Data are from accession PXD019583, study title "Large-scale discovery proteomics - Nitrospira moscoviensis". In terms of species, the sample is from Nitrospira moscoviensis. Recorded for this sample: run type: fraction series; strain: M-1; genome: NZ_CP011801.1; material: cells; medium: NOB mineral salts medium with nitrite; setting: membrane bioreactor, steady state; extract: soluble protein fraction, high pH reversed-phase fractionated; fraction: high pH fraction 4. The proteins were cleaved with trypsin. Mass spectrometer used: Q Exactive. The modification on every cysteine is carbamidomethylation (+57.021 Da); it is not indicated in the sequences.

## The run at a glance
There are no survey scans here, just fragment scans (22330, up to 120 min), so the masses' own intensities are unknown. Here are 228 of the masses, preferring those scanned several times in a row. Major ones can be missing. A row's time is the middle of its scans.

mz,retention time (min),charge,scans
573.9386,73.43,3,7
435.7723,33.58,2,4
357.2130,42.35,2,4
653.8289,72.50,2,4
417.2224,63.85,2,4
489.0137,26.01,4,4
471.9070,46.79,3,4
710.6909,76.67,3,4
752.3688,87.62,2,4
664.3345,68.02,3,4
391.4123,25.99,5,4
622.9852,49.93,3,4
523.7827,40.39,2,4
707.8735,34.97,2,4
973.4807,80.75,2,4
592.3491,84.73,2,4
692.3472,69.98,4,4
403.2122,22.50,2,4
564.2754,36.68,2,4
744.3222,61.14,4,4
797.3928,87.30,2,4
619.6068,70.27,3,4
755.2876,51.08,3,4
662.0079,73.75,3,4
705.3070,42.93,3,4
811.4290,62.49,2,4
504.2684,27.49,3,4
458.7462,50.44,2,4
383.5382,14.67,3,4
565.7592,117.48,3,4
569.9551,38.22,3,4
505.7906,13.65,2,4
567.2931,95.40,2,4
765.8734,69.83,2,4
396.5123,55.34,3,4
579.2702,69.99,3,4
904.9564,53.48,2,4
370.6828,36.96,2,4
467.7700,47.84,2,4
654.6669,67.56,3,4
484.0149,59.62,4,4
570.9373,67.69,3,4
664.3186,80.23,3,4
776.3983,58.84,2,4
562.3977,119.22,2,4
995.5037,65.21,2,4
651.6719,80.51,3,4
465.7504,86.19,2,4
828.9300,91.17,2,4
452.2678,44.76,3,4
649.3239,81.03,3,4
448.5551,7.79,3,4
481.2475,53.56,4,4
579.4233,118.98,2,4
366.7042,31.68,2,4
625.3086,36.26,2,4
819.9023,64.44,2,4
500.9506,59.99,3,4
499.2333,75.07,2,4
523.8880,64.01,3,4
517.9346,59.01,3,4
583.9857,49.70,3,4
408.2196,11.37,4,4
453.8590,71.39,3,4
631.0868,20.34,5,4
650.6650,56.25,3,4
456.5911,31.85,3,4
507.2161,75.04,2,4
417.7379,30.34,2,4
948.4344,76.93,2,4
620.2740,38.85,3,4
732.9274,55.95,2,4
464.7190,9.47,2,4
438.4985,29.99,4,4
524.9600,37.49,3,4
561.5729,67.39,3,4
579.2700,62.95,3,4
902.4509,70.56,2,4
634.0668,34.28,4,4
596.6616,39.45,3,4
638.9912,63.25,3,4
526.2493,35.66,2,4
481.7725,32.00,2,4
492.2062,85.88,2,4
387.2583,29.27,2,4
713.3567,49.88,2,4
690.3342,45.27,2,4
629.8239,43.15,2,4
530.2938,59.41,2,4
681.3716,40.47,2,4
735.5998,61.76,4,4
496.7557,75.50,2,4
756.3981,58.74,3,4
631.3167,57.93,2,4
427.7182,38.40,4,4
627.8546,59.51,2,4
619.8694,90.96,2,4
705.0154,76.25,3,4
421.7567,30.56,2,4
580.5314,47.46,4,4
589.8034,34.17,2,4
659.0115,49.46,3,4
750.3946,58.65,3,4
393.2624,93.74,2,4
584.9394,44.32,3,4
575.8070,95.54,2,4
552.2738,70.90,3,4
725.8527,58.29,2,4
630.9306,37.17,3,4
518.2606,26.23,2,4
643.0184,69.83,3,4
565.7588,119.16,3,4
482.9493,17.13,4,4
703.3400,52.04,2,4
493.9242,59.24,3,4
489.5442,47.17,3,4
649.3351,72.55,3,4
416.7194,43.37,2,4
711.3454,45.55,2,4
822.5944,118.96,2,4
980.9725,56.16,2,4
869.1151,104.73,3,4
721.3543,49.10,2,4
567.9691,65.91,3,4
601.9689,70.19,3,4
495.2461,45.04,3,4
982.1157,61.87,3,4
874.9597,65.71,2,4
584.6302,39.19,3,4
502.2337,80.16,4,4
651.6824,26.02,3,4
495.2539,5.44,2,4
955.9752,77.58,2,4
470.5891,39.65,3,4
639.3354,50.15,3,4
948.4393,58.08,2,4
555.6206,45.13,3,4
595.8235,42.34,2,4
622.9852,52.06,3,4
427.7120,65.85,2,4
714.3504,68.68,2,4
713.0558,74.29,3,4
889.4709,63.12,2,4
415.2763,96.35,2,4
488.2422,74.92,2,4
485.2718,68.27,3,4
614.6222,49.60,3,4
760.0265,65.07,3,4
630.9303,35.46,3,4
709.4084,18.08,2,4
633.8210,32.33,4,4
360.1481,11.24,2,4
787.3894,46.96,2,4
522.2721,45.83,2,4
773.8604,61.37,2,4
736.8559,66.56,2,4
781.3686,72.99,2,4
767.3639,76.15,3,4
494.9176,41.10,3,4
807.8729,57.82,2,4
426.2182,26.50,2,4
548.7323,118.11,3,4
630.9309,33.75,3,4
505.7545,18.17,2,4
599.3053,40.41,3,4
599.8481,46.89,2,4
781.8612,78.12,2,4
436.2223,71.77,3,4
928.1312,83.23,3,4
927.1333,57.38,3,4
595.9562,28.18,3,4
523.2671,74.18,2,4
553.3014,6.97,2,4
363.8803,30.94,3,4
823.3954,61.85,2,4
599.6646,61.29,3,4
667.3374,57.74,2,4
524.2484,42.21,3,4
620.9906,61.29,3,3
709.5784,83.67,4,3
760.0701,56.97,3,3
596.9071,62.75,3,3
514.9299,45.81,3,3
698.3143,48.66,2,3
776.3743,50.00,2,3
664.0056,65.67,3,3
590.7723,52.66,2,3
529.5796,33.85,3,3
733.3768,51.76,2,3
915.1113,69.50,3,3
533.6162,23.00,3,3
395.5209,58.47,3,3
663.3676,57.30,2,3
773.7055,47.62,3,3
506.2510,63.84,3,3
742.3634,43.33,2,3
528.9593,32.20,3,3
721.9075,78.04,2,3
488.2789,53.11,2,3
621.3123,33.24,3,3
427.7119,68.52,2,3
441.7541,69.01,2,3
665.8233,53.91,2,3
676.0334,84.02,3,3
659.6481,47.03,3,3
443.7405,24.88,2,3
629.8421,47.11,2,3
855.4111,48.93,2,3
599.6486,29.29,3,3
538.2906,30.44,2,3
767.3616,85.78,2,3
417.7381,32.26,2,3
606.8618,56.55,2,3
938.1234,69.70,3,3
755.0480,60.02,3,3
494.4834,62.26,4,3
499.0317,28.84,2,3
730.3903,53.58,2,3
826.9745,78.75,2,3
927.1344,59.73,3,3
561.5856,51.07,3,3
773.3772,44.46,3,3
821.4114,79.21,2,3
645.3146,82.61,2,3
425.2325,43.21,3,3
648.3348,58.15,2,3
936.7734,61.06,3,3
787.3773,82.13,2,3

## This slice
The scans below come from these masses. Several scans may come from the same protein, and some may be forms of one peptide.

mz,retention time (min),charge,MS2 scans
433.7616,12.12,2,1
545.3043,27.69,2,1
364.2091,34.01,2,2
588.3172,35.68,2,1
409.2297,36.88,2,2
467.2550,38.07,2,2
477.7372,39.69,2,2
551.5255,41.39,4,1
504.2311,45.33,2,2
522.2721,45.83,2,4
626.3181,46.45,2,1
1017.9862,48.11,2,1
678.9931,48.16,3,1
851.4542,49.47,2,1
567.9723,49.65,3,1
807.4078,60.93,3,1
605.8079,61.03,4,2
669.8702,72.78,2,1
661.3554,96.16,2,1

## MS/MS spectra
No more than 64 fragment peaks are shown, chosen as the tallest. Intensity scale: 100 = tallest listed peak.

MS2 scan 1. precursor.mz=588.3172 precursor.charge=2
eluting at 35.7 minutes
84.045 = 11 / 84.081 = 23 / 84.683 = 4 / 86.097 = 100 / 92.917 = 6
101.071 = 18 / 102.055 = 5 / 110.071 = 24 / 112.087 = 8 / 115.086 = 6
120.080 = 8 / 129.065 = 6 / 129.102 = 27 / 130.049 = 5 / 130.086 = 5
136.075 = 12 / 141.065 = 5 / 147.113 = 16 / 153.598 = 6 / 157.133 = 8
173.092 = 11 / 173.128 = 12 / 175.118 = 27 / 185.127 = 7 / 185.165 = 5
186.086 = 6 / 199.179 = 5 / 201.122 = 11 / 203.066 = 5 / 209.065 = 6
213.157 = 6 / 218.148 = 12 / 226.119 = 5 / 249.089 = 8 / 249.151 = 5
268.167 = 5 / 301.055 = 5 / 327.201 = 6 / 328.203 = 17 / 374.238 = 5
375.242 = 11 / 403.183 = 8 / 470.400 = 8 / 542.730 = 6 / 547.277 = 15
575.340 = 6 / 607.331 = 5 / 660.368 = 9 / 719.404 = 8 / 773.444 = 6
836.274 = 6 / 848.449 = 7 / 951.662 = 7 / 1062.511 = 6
Peak annotations: y1 = 147.113; y2 = 218.148; y6 = 547.277; y7 = 660.368; y8 = 773.444; b2 = 201.122; b4 = 403.183; y1-H2O = 129.102; y1-NH3 = 130.086; a2 = 173.128; immonium K-NH3 = 84.081; immonium L/I = 86.097
Call: LSDSLLSNGAAK
ID confidence: 0.99
From: Squalene--hopene cyclase (shc, A0A0K2G895)

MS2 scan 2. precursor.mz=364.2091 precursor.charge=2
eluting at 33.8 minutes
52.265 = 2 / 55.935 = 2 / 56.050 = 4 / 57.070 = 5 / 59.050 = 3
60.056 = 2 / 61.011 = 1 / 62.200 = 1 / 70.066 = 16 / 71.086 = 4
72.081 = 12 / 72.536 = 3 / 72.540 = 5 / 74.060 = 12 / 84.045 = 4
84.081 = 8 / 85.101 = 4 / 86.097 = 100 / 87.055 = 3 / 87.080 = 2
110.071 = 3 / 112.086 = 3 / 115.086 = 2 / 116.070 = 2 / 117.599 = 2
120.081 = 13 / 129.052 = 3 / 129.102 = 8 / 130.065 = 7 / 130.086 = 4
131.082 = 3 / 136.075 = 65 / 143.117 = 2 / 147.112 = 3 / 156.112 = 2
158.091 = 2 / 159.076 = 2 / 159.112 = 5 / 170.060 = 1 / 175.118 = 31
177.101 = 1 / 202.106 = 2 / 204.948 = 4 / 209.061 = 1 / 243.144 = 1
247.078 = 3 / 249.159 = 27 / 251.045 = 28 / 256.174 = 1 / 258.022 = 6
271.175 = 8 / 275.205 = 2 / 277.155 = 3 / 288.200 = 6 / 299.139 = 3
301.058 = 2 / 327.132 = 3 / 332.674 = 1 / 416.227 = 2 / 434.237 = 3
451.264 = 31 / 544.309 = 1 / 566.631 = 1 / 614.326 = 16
Peak annotations: nothing assigned
Call: no reliable match

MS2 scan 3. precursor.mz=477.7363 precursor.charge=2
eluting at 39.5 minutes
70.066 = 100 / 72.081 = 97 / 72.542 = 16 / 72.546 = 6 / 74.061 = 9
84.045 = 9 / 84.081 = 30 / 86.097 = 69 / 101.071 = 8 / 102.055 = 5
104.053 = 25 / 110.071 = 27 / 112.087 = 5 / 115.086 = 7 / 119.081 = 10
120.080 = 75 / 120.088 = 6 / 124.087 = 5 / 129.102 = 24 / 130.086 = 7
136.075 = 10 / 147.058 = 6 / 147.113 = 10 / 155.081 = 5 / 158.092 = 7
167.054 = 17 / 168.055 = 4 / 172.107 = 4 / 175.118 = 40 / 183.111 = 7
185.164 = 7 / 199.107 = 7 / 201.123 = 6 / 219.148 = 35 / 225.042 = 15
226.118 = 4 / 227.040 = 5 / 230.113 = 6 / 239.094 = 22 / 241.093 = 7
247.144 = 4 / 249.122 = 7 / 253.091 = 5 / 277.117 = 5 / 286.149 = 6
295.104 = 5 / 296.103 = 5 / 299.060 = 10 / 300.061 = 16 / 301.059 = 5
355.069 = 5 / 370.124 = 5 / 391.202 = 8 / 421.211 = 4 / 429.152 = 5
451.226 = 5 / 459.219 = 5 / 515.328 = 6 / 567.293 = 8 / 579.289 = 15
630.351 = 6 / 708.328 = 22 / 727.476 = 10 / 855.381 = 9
Peak annotations: y1 = 175.118; y3 = 451.226; y4 = 579.289; y5 = 708.328; b2 = 247.144; y1-NH3 = 158.092; y2-H2O = 286.149; a2 = 219.148; immonium V = 72.081; immonium E-H2O = 84.045; immonium Q = 101.071; immonium E = 102.055; immonium R-NH3 = 112.087; immonium F = 120.080
Call: VFEQFER
ID confidence: 0.95
From: Uncharacterized protein (NITMOv2_1728, A0A0K2GB23)

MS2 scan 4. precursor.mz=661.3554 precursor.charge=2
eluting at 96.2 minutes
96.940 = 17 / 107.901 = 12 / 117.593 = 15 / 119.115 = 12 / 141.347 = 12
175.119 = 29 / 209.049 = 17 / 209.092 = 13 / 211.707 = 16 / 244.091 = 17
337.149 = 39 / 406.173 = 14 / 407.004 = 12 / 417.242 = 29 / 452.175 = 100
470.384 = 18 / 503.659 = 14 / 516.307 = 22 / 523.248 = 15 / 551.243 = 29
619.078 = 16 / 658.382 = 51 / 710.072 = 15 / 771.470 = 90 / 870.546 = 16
Peak annotations: y1 = 175.119; y3 = 417.242; y4 = 516.307; y6 = 658.382; y7 = 771.470; y8 = 870.546; b2 = 209.092; b3 = 337.149; b4 = 452.175; b5 = 551.243; a5 = 523.248; int QD = 244.091
Call: [-17.0265]-QPQDVLAAVIER
ID confidence: 0.99
From: Adenosine 5'-phosphosulfate reductase (cysH, A0A0K2G739)

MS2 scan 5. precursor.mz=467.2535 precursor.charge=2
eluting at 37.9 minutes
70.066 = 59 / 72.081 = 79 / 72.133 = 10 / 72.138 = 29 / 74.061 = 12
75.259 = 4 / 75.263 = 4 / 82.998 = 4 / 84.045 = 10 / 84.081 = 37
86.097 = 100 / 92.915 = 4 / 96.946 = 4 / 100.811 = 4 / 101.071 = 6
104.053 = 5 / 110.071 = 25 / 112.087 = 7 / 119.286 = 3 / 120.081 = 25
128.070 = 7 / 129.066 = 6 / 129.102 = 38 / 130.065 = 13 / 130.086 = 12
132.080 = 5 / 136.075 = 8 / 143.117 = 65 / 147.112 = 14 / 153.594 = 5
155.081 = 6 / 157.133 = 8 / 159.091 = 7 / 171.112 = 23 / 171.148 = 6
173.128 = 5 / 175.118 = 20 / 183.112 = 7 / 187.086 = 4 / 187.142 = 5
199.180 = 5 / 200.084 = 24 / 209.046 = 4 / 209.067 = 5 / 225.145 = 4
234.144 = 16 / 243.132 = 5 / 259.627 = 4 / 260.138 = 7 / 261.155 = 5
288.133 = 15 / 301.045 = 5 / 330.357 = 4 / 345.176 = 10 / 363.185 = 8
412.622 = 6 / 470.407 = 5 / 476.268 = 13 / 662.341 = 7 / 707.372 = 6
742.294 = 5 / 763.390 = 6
Peak annotations: y1 = 147.112; y2 = 234.144; y3 = 363.185; y4 = 476.268; y5 = 662.341; y6 = 763.390; b2 = 171.112; y1-H2O = 129.102; y1-NH3 = 130.086; y3-H2O = 345.176; a2 = 143.117; int LE = 243.132; int TW-CO = 260.138; int TW = 288.133; immonium V = 72.081; immonium T = 74.061; immonium E-H2O = 84.045; immonium K-NH3 = 84.081; immonium L/I = 86.097; immonium W = 159.091
Call: AVTWLESK
ID confidence: 0.99
From: Squalene--hopene cyclase (shc, A0A0K2G895)

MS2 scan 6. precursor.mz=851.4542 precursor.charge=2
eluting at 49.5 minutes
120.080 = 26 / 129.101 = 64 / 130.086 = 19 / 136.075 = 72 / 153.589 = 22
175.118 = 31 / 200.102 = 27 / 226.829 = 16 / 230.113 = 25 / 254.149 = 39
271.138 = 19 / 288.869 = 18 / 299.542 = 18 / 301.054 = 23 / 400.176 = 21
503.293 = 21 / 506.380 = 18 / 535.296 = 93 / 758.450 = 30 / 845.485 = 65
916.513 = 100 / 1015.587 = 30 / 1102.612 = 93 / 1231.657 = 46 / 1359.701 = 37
Peak annotations: y1 = 175.118; y4 = 503.293; y7 = 758.450; y8 = 845.485; y9 = 916.513; y10 = 1015.587; y11 = 1102.612; y12 = 1231.657; y13 = 1359.701; b3-H2O = 254.149; int AQ = 200.102; int SAA = 230.113; int AAQ = 271.138
Call: LSAAQESVASGVVTVQR
ID confidence: 0.99
From: Uncharacterized protein (NITMOv2_2498, A0A0K2GD89)

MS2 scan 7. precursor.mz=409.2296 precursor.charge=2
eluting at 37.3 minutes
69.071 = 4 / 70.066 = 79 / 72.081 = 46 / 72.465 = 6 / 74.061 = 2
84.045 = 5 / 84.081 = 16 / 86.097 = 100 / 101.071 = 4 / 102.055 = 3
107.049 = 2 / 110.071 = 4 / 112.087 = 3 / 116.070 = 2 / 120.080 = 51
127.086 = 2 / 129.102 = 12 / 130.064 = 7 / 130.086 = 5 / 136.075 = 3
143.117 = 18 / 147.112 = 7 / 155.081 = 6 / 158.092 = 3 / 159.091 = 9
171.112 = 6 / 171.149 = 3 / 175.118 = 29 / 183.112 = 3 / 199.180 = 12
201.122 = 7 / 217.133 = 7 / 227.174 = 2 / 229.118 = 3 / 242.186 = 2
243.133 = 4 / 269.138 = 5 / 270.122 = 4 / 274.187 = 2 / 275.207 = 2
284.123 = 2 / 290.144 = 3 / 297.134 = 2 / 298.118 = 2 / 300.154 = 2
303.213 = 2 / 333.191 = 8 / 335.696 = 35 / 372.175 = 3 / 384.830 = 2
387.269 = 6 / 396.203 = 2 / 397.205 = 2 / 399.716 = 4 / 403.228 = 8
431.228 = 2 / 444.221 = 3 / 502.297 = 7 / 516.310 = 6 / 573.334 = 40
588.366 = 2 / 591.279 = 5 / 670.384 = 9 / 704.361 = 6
Peak annotations: y1 = 175.118; y2 = 274.187; y3 = 387.269; y4 = 516.310; y5 = 573.334; y6 = 670.384; y6 2+ = 335.696; y1-NH3 = 158.092; a2 = 217.133; int PG-CO = 127.086; int PG = 155.081; int EL = 243.133; int PGE = 284.123; int GEL = 300.154; int PGEL = 397.205; immonium P = 70.066; immonium V = 72.081; immonium E-H2O = 84.045; immonium L/I = 86.097; immonium E = 102.055; immonium R-NH3 = 112.087; immonium F = 120.080
Call: FPGELVR
ID confidence: 0.99
From: Polymerase nucleotidyl transferase domain-containing protein (NITMOv2_0578, A0A0K2G834)

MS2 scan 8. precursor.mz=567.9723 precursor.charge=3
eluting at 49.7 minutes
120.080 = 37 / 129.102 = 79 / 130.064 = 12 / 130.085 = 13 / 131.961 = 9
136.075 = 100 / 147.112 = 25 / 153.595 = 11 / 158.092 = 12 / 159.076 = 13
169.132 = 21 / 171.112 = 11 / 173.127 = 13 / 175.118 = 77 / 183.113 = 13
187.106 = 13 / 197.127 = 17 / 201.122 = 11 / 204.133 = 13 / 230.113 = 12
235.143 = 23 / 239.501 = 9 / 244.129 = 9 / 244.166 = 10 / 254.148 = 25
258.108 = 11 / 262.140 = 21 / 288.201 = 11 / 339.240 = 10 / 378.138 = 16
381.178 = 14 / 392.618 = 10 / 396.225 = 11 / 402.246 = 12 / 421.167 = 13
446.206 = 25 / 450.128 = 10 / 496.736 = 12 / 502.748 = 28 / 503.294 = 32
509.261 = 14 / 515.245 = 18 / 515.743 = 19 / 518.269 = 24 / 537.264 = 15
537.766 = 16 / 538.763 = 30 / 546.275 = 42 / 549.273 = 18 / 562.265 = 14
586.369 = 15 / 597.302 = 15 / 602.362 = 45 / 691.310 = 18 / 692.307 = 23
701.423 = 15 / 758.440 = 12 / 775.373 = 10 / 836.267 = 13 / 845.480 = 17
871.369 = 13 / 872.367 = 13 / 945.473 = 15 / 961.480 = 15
The same neutral mass as scan 6, at another charge and at about the same time. The peaks in common include that scan's y1, y4, y7 and y8.
Peak annotations: y1 = 175.118; y3 = 402.246; y4 = 503.294; y5 = 602.362; y6 = 701.423; y7 = 758.440; y8 = 845.480; b2 = 201.122; y1-NH3 = 158.092; b2-H2O = 183.113; b3-H2O = 254.148; a2 = 173.127; a3 = 244.166; int SAA = 230.113; int SGV = 244.129
Call: LSAAQESVASGVVTVQR
ID confidence: 0.99
From: Uncharacterized protein (NITMOv2_2498, A0A0K2GD89)

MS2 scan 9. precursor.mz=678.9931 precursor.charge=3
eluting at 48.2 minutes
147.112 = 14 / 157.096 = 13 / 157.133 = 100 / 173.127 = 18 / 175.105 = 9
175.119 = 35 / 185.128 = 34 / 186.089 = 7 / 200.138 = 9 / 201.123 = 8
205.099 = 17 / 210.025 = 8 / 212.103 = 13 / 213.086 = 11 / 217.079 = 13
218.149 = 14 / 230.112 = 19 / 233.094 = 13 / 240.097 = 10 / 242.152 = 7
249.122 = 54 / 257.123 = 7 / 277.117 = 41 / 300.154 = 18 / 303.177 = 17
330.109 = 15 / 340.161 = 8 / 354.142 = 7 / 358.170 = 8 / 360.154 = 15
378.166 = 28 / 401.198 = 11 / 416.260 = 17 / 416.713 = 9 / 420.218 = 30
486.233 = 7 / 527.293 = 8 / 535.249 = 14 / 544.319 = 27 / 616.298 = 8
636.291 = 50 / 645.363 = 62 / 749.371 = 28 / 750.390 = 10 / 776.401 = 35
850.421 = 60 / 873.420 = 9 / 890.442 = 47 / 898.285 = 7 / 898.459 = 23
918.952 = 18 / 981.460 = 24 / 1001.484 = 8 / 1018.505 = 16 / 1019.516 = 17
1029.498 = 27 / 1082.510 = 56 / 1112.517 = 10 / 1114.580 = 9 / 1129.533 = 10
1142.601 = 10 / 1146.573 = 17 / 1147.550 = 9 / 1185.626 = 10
Peak annotations: y1 = 175.119; y2 = 303.177; y3 = 416.260; y4 = 544.319; y5 = 645.363; y6 = 776.401; y7 = 890.442; y8 = 1018.505; y9 = 1146.573; b2 = 185.128; b3 = 300.154; b4 = 401.198; y4-NH3 = 527.293; y7-NH3 = 873.420; y8-NH3 = 1001.484; y9-NH3 = 1129.533; a2 = 157.133; int QTQ-H2O = 340.161; int QTQ = 358.170; y8 M+1 = 1019.516
Call: AIDTMQTQQQNMTQLQR
ID confidence: 0.99
From: Uncharacterized protein (NITMOv2_2498, A0A0K2GD89)
Likely interfering peptide: FETMTLTDSTGR, charge 2, m/z 679.81; its peaks: b2 = 277.117; b3 = 378.166; y4 = 420.218; y5 = 535.249; y6 = 636.291; y7 = 749.371; y8 = 850.421; y9 = 981.460; y10 = 1082.510

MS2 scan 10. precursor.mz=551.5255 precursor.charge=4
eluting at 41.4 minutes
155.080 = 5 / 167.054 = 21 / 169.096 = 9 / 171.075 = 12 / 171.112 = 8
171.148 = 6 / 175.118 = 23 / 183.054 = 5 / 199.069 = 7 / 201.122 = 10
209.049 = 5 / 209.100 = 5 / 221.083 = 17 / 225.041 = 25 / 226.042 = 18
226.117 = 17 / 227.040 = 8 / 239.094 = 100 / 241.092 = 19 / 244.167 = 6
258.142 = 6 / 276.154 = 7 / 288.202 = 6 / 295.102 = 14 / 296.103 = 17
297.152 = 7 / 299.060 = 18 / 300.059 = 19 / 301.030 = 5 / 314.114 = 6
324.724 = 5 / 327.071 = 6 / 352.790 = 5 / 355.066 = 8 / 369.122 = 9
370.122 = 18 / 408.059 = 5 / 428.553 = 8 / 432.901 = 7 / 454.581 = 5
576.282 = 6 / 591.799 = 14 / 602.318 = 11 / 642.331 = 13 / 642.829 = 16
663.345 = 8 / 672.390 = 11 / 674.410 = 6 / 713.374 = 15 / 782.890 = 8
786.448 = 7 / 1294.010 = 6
Peak annotations: nothing assigned
Call: no reliable match

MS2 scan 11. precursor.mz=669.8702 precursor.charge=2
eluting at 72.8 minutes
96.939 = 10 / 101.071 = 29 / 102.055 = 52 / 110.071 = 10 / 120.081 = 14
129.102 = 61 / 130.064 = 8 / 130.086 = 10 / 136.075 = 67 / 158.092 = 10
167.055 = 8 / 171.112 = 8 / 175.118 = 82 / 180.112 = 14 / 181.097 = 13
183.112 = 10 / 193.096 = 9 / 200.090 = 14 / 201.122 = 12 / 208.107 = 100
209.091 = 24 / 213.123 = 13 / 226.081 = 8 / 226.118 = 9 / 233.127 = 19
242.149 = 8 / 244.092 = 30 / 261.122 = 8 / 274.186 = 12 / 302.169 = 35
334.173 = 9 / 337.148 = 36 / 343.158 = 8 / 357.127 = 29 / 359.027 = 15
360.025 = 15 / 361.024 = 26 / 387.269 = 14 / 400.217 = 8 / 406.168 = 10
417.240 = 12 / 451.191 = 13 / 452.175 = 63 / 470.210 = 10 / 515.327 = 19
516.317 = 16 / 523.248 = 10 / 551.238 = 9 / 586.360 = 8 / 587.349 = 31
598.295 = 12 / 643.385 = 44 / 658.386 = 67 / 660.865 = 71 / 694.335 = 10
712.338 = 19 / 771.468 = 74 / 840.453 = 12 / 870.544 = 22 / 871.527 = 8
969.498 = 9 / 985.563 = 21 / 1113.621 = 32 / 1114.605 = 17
Compared with scan 4, the neutral mass is about 17.03 Da heavier. The peaks in common include scan 4's y1, y3, y4, y6, y7 and y8. Moved by the same mass: scan 4's b2 to 226.118.
Peak annotations: y1 = 175.118; y3 = 417.240; y4 = 516.317; y5 = 587.349; y6 = 658.386; y7 = 771.468; y8 = 870.544; y9 = 985.563; y10 = 1113.621; b2 = 226.118; y1-NH3 = 158.092; y3-NH3 = 400.217; b2-H2O = 208.107; b2-NH3 = 209.091; b3-NH3 = 337.148; b4-H2O = 451.191; b4-NH3 = 452.175; b5-NH3 = 551.238; a1 = 101.071; precursor-H2O 2+ = 660.865; int AV = 171.112; int AAV = 242.149; int QD = 244.092; int QDV = 343.158; immonium E = 102.055
Call: QPQDVLAAVIER
ID confidence: 0.99
From: Adenosine 5'-phosphosulfate reductase (cysH, A0A0K2G739)

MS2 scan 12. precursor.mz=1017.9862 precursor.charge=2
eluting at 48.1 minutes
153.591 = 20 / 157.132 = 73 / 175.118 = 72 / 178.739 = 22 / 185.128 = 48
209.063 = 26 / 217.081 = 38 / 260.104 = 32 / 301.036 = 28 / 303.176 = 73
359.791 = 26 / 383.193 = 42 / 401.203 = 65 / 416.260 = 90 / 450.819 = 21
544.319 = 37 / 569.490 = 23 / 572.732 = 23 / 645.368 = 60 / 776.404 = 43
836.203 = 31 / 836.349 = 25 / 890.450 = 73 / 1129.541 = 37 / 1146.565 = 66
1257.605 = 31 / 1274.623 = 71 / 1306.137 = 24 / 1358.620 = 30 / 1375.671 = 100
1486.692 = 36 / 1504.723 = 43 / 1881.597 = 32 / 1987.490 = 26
Same neutral mass as scan 9, at another charge and at about the same time. Shared peaks include that scan's y1, y2, y3, y4, y5, y6, y7 and y9.
Peak annotations: y1 = 175.118; y2 = 303.176; y3 = 416.260; y4 = 544.319; y5 = 645.368; y6 = 776.404; y7 = 890.450; y9 = 1146.565; y10 = 1274.623; y11 = 1375.671; b2 = 185.128; b4 = 401.203; y9-NH3 = 1129.541; y10-NH3 = 1257.605; y12-NH3 = 1486.692; b4-H2O = 383.193; a2 = 157.132; int DT = 217.081; int MQ = 260.104
Call: AIDTMQTQQQNMTQLQR
ID confidence: 0.99
From: Uncharacterized protein (NITMOv2_2498, A0A0K2GD89)

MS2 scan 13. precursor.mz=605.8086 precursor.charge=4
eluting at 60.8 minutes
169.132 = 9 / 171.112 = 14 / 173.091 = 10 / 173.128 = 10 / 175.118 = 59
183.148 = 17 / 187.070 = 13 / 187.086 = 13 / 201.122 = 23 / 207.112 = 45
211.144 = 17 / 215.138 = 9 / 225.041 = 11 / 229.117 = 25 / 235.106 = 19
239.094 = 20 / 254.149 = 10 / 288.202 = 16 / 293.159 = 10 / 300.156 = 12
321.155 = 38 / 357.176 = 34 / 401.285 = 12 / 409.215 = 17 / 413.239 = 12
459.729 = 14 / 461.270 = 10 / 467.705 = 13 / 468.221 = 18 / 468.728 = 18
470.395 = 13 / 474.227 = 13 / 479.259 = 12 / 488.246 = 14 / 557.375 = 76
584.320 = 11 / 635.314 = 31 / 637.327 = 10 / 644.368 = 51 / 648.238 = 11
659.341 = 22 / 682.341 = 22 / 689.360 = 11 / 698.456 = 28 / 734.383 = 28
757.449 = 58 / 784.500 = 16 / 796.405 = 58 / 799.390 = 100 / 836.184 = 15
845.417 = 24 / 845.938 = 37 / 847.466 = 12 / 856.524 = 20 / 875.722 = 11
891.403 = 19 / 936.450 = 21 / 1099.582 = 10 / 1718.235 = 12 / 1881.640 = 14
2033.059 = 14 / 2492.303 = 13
Peak annotations: y1 = 175.118; y4 = 474.227; y7 = 799.390; y8 = 936.450; y8 2+ = 468.728; b8 = 845.417; int AVE = 300.156; int AVEI = 413.239; int EIVH = 479.259
Call: KGTVTDGWQAVEIVHPVESPDR
ID confidence: 0.90
From: Uncharacterized protein (NITMOv2_2498, A0A0K2GD89)

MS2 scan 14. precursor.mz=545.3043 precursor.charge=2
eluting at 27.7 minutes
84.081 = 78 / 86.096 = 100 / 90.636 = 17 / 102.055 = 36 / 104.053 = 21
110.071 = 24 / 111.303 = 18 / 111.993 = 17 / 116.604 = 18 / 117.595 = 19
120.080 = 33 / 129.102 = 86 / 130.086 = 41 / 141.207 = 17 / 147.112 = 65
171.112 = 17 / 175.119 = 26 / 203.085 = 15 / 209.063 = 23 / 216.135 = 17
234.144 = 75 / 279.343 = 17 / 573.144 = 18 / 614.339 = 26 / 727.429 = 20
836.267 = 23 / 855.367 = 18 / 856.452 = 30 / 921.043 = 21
Peak annotations: y1 = 147.112; y2 = 234.144; b5 = 614.339; y1-H2O = 129.102; y1-NH3 = 130.086; y2-H2O = 216.135; immonium K-NH3 = 84.081; immonium L/I = 86.096; immonium E = 102.055
Call: RAVTWLESK
ID confidence: 0.99
From: Squalene--hopene cyclase (shc, A0A0K2G895)

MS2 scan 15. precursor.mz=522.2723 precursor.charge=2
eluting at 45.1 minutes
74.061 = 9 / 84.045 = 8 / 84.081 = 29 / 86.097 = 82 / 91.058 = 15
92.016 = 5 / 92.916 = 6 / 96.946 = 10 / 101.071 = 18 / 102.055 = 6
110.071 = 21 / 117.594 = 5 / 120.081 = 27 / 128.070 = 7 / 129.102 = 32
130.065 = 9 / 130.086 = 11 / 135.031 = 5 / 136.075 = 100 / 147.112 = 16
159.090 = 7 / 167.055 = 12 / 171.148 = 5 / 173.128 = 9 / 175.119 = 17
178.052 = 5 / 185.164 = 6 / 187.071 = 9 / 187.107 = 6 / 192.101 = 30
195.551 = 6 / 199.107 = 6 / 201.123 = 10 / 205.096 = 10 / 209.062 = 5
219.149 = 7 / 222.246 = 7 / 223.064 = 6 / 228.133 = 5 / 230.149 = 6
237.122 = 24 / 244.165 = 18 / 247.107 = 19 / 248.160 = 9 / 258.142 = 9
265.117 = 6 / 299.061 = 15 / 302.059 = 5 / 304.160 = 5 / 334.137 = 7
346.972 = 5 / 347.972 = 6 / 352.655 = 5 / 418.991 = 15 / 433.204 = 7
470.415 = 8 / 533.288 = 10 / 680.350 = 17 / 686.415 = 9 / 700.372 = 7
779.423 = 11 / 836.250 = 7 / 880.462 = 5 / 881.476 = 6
Peak annotations: y1 = 147.112; y2 = 248.160; y5 = 533.288; y6 = 680.350; y7 = 779.423; y8 = 880.462; b2 = 265.117; y1-H2O = 129.102; y1-NH3 = 130.086; y2-H2O = 230.149; y5-H2O 2+ = 258.142; b2-H2O = 247.107; a2 = 237.122; int FGE = 334.137; int VFGE = 433.204; immonium T = 74.061; immonium E-H2O = 84.045; immonium K-NH3 = 84.081; immonium E = 102.055; immonium F = 120.081; immonium Y = 136.075
Call: YTVFGEVTK
ID confidence: 0.99
From: Peptidyl-prolyl cis-trans isomerase (ppiA, A0A0K2G8B9)

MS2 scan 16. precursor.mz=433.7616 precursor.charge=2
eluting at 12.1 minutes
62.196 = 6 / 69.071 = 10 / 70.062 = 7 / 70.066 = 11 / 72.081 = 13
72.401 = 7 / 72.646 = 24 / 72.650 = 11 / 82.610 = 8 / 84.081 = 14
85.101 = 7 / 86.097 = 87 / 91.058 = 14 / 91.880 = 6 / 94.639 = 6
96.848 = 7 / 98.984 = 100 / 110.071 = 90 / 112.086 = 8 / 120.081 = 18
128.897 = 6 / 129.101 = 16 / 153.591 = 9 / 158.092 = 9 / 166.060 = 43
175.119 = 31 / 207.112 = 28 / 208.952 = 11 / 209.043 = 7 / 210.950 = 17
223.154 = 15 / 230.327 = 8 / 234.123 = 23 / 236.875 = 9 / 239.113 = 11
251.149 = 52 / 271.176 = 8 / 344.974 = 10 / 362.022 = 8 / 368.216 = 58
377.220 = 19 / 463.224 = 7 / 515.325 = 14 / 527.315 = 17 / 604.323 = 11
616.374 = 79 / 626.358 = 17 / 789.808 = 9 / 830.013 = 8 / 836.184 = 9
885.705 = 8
Peak annotations: y1 = 175.119; y4 = 515.325; y5 = 616.374; y6 2+ = 377.220; b2 = 251.149; y1-NH3 = 158.092; y2-NH3 = 271.176; y6-H2O 2+ = 368.216; a2 = 223.154; int HT = 239.113; immonium V = 72.081; immonium L/I = 86.097; immonium H = 110.071; immonium R-NH3 = 112.086
Call: IHTVQIR
ID confidence: 0.95
From: Uncharacterized protein (NITMOv2_2498, A0A0K2GD89)

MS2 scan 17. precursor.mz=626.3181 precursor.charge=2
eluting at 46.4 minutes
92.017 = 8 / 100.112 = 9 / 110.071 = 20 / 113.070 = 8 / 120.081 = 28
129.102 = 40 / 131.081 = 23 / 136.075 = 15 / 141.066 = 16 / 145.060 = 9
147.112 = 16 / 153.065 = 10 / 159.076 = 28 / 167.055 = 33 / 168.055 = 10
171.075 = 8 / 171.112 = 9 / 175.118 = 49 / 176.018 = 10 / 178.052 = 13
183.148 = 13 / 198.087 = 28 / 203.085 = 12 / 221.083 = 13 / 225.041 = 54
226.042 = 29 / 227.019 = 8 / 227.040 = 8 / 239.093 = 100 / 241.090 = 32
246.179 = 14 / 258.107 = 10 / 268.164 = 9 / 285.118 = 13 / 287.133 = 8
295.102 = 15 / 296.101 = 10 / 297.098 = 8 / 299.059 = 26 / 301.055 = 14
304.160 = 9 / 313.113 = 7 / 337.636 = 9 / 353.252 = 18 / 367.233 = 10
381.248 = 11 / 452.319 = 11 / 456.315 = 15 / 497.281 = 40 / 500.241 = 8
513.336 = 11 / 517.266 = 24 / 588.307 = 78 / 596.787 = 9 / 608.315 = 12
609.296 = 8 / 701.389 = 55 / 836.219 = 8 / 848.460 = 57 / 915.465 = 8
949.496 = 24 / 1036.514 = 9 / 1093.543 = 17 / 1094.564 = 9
Peak annotations: y1 = 175.118; y2 = 304.160; y4 = 517.266; y5 = 588.307; y6 = 701.389; y7 = 848.460; y8 = 949.496; y10 = 1093.543; b2 = 159.076; y2-NH3 = 287.133; y4-NH3 = 500.241; b2-H2O = 141.066; b3-H2O = 198.087; b4-H2O = 285.118; a2 = 131.081; immonium F = 120.081
Call: ASGSTFLANVER
ID confidence: 0.99
From: Polymerase nucleotidyl transferase domain-containing protein (NITMOv2_0578, A0A0K2G834)

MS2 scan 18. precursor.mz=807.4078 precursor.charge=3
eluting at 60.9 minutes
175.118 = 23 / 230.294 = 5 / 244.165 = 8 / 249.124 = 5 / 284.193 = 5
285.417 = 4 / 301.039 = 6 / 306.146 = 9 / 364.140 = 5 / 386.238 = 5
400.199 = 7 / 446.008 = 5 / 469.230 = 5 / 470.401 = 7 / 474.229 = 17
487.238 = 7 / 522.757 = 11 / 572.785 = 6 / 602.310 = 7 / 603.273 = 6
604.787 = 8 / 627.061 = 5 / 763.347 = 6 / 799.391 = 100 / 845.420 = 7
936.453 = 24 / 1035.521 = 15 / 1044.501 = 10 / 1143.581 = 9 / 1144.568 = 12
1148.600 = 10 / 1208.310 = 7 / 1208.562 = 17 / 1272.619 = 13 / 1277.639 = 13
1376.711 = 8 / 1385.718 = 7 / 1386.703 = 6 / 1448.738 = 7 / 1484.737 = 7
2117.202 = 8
Same neutral mass as scan 13, in a different charge state and at about the same time. The peaks in common include scan 13's b8, y1, y4, y7 and y8.
Peak annotations: y1 = 175.118; y4 = 474.229; y5 = 603.273; y7 = 799.391; y7 2+ = 400.199; y8 = 936.453; y9 = 1035.521; y10 = 1148.600; y11 = 1277.639; y12 = 1376.711; b4 = 386.238; b6 = 602.310; b8 = 845.420; b9 2+ = 487.238; b10 = 1044.501; b10 2+ = 522.757; b11 = 1143.581; b12 = 1272.619
Call: KGTVTDGWQAVEIVHPVESPDR
ID confidence: 0.99
From: Uncharacterized protein (NITMOv2_2498, A0A0K2GD89)

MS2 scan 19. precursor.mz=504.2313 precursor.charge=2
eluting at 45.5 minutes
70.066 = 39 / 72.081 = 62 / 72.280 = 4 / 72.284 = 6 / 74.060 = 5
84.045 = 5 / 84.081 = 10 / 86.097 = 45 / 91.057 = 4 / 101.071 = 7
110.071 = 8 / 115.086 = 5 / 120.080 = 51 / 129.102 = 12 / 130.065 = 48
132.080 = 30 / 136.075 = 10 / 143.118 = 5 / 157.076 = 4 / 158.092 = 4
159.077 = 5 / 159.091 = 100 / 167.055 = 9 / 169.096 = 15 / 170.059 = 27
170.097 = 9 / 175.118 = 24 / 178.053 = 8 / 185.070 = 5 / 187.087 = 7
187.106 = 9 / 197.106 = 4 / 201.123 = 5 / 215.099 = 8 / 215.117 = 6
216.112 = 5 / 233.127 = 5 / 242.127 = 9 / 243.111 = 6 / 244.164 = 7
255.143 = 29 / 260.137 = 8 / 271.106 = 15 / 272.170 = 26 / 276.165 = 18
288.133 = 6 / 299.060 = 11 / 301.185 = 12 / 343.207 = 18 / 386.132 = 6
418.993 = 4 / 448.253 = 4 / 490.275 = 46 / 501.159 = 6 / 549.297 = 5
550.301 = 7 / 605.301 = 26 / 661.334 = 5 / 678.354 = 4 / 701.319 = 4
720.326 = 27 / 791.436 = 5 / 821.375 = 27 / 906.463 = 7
Peak annotations: y1 = 175.118; y2 = 272.170; y3 = 343.207; y4 = 490.275; y5 = 605.301; y6 = 720.326; y7 = 821.375; b2 = 288.133; y1-NH3 = 158.092; y2-NH3 = 255.143; a2 = 260.137; int AP = 169.096; immonium P = 70.066; immonium T = 74.060; immonium F = 120.080; immonium W = 159.091
Call: WTDDFAPR
ID confidence: 0.99
From: CRISPR-associated protein Cas7/Cst2/DevR (devR, A0A0K2GBH8)

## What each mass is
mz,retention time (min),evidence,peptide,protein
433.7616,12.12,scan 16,IHTVQIR,Uncharacterized protein (A0A0K2GD89)
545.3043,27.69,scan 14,RAVTWLESK,shc
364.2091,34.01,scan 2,no label,-
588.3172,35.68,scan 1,LSDSLLSNGAAK,shc
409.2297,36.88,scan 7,FPGELVR,Polymerase nucleotidyl transferase domain-containing protein (A0A0K2G834)
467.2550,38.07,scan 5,AVTWLESK,shc
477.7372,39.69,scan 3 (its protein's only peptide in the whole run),VFEQFER,Uncharacterized protein (A0A0K2GB23) (rests on one peptide)
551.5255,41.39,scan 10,no label,-
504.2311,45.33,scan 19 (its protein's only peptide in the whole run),WTDDFAPR,devR (rests on one peptide)
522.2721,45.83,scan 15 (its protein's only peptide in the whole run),YTVFGEVTK,ppiA (rests on one peptide)
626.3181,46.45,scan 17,ASGSTFLANVER,Polymerase nucleotidyl transferase domain-containing protein (A0A0K2G834)
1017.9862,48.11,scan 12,AIDTMQTQQQNMTQLQR,Uncharacterized protein (A0A0K2GD89)
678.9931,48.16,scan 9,AIDTMQTQQQNMTQLQR,Uncharacterized protein (A0A0K2GD89)
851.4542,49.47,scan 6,LSAAQESVASGVVTVQR,Uncharacterized protein (A0A0K2GD89)
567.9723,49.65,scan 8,LSAAQESVASGVVTVQR,Uncharacterized protein (A0A0K2GD89)
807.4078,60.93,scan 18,KGTVTDGWQAVEIVHPVESPDR,Uncharacterized protein (A0A0K2GD89)
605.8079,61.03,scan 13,KGTVTDGWQAVEIVHPVESPDR,Uncharacterized protein (A0A0K2GD89)
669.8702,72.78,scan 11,QPQDVLAAVIER,cysH
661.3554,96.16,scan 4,[-17.0265]-QPQDVLAAVIER,cysH

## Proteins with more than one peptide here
- Scans 1, 5 and 14: 3 peptides of Squalene--hopene cyclase (shc, A0A0K2G895). These scans cover residues 11-22 and 591-599 of its 725 residues.
- Scans 6, 8, 9, 12, 13, 16 and 18: 4 peptides of Uncharacterized protein (NITMOv2_2498, A0A0K2GD89). These scans cover residues 68-74, 219-235, 240-256 and 389-410 of its 430 residues.
- Scans 7 and 17: 2 peptides of Polymerase nucleotidyl transferase domain-containing protein (NITMOv2_0578, A0A0K2G834). These scans cover residues 22-28 and 93-104 of its 109 residues.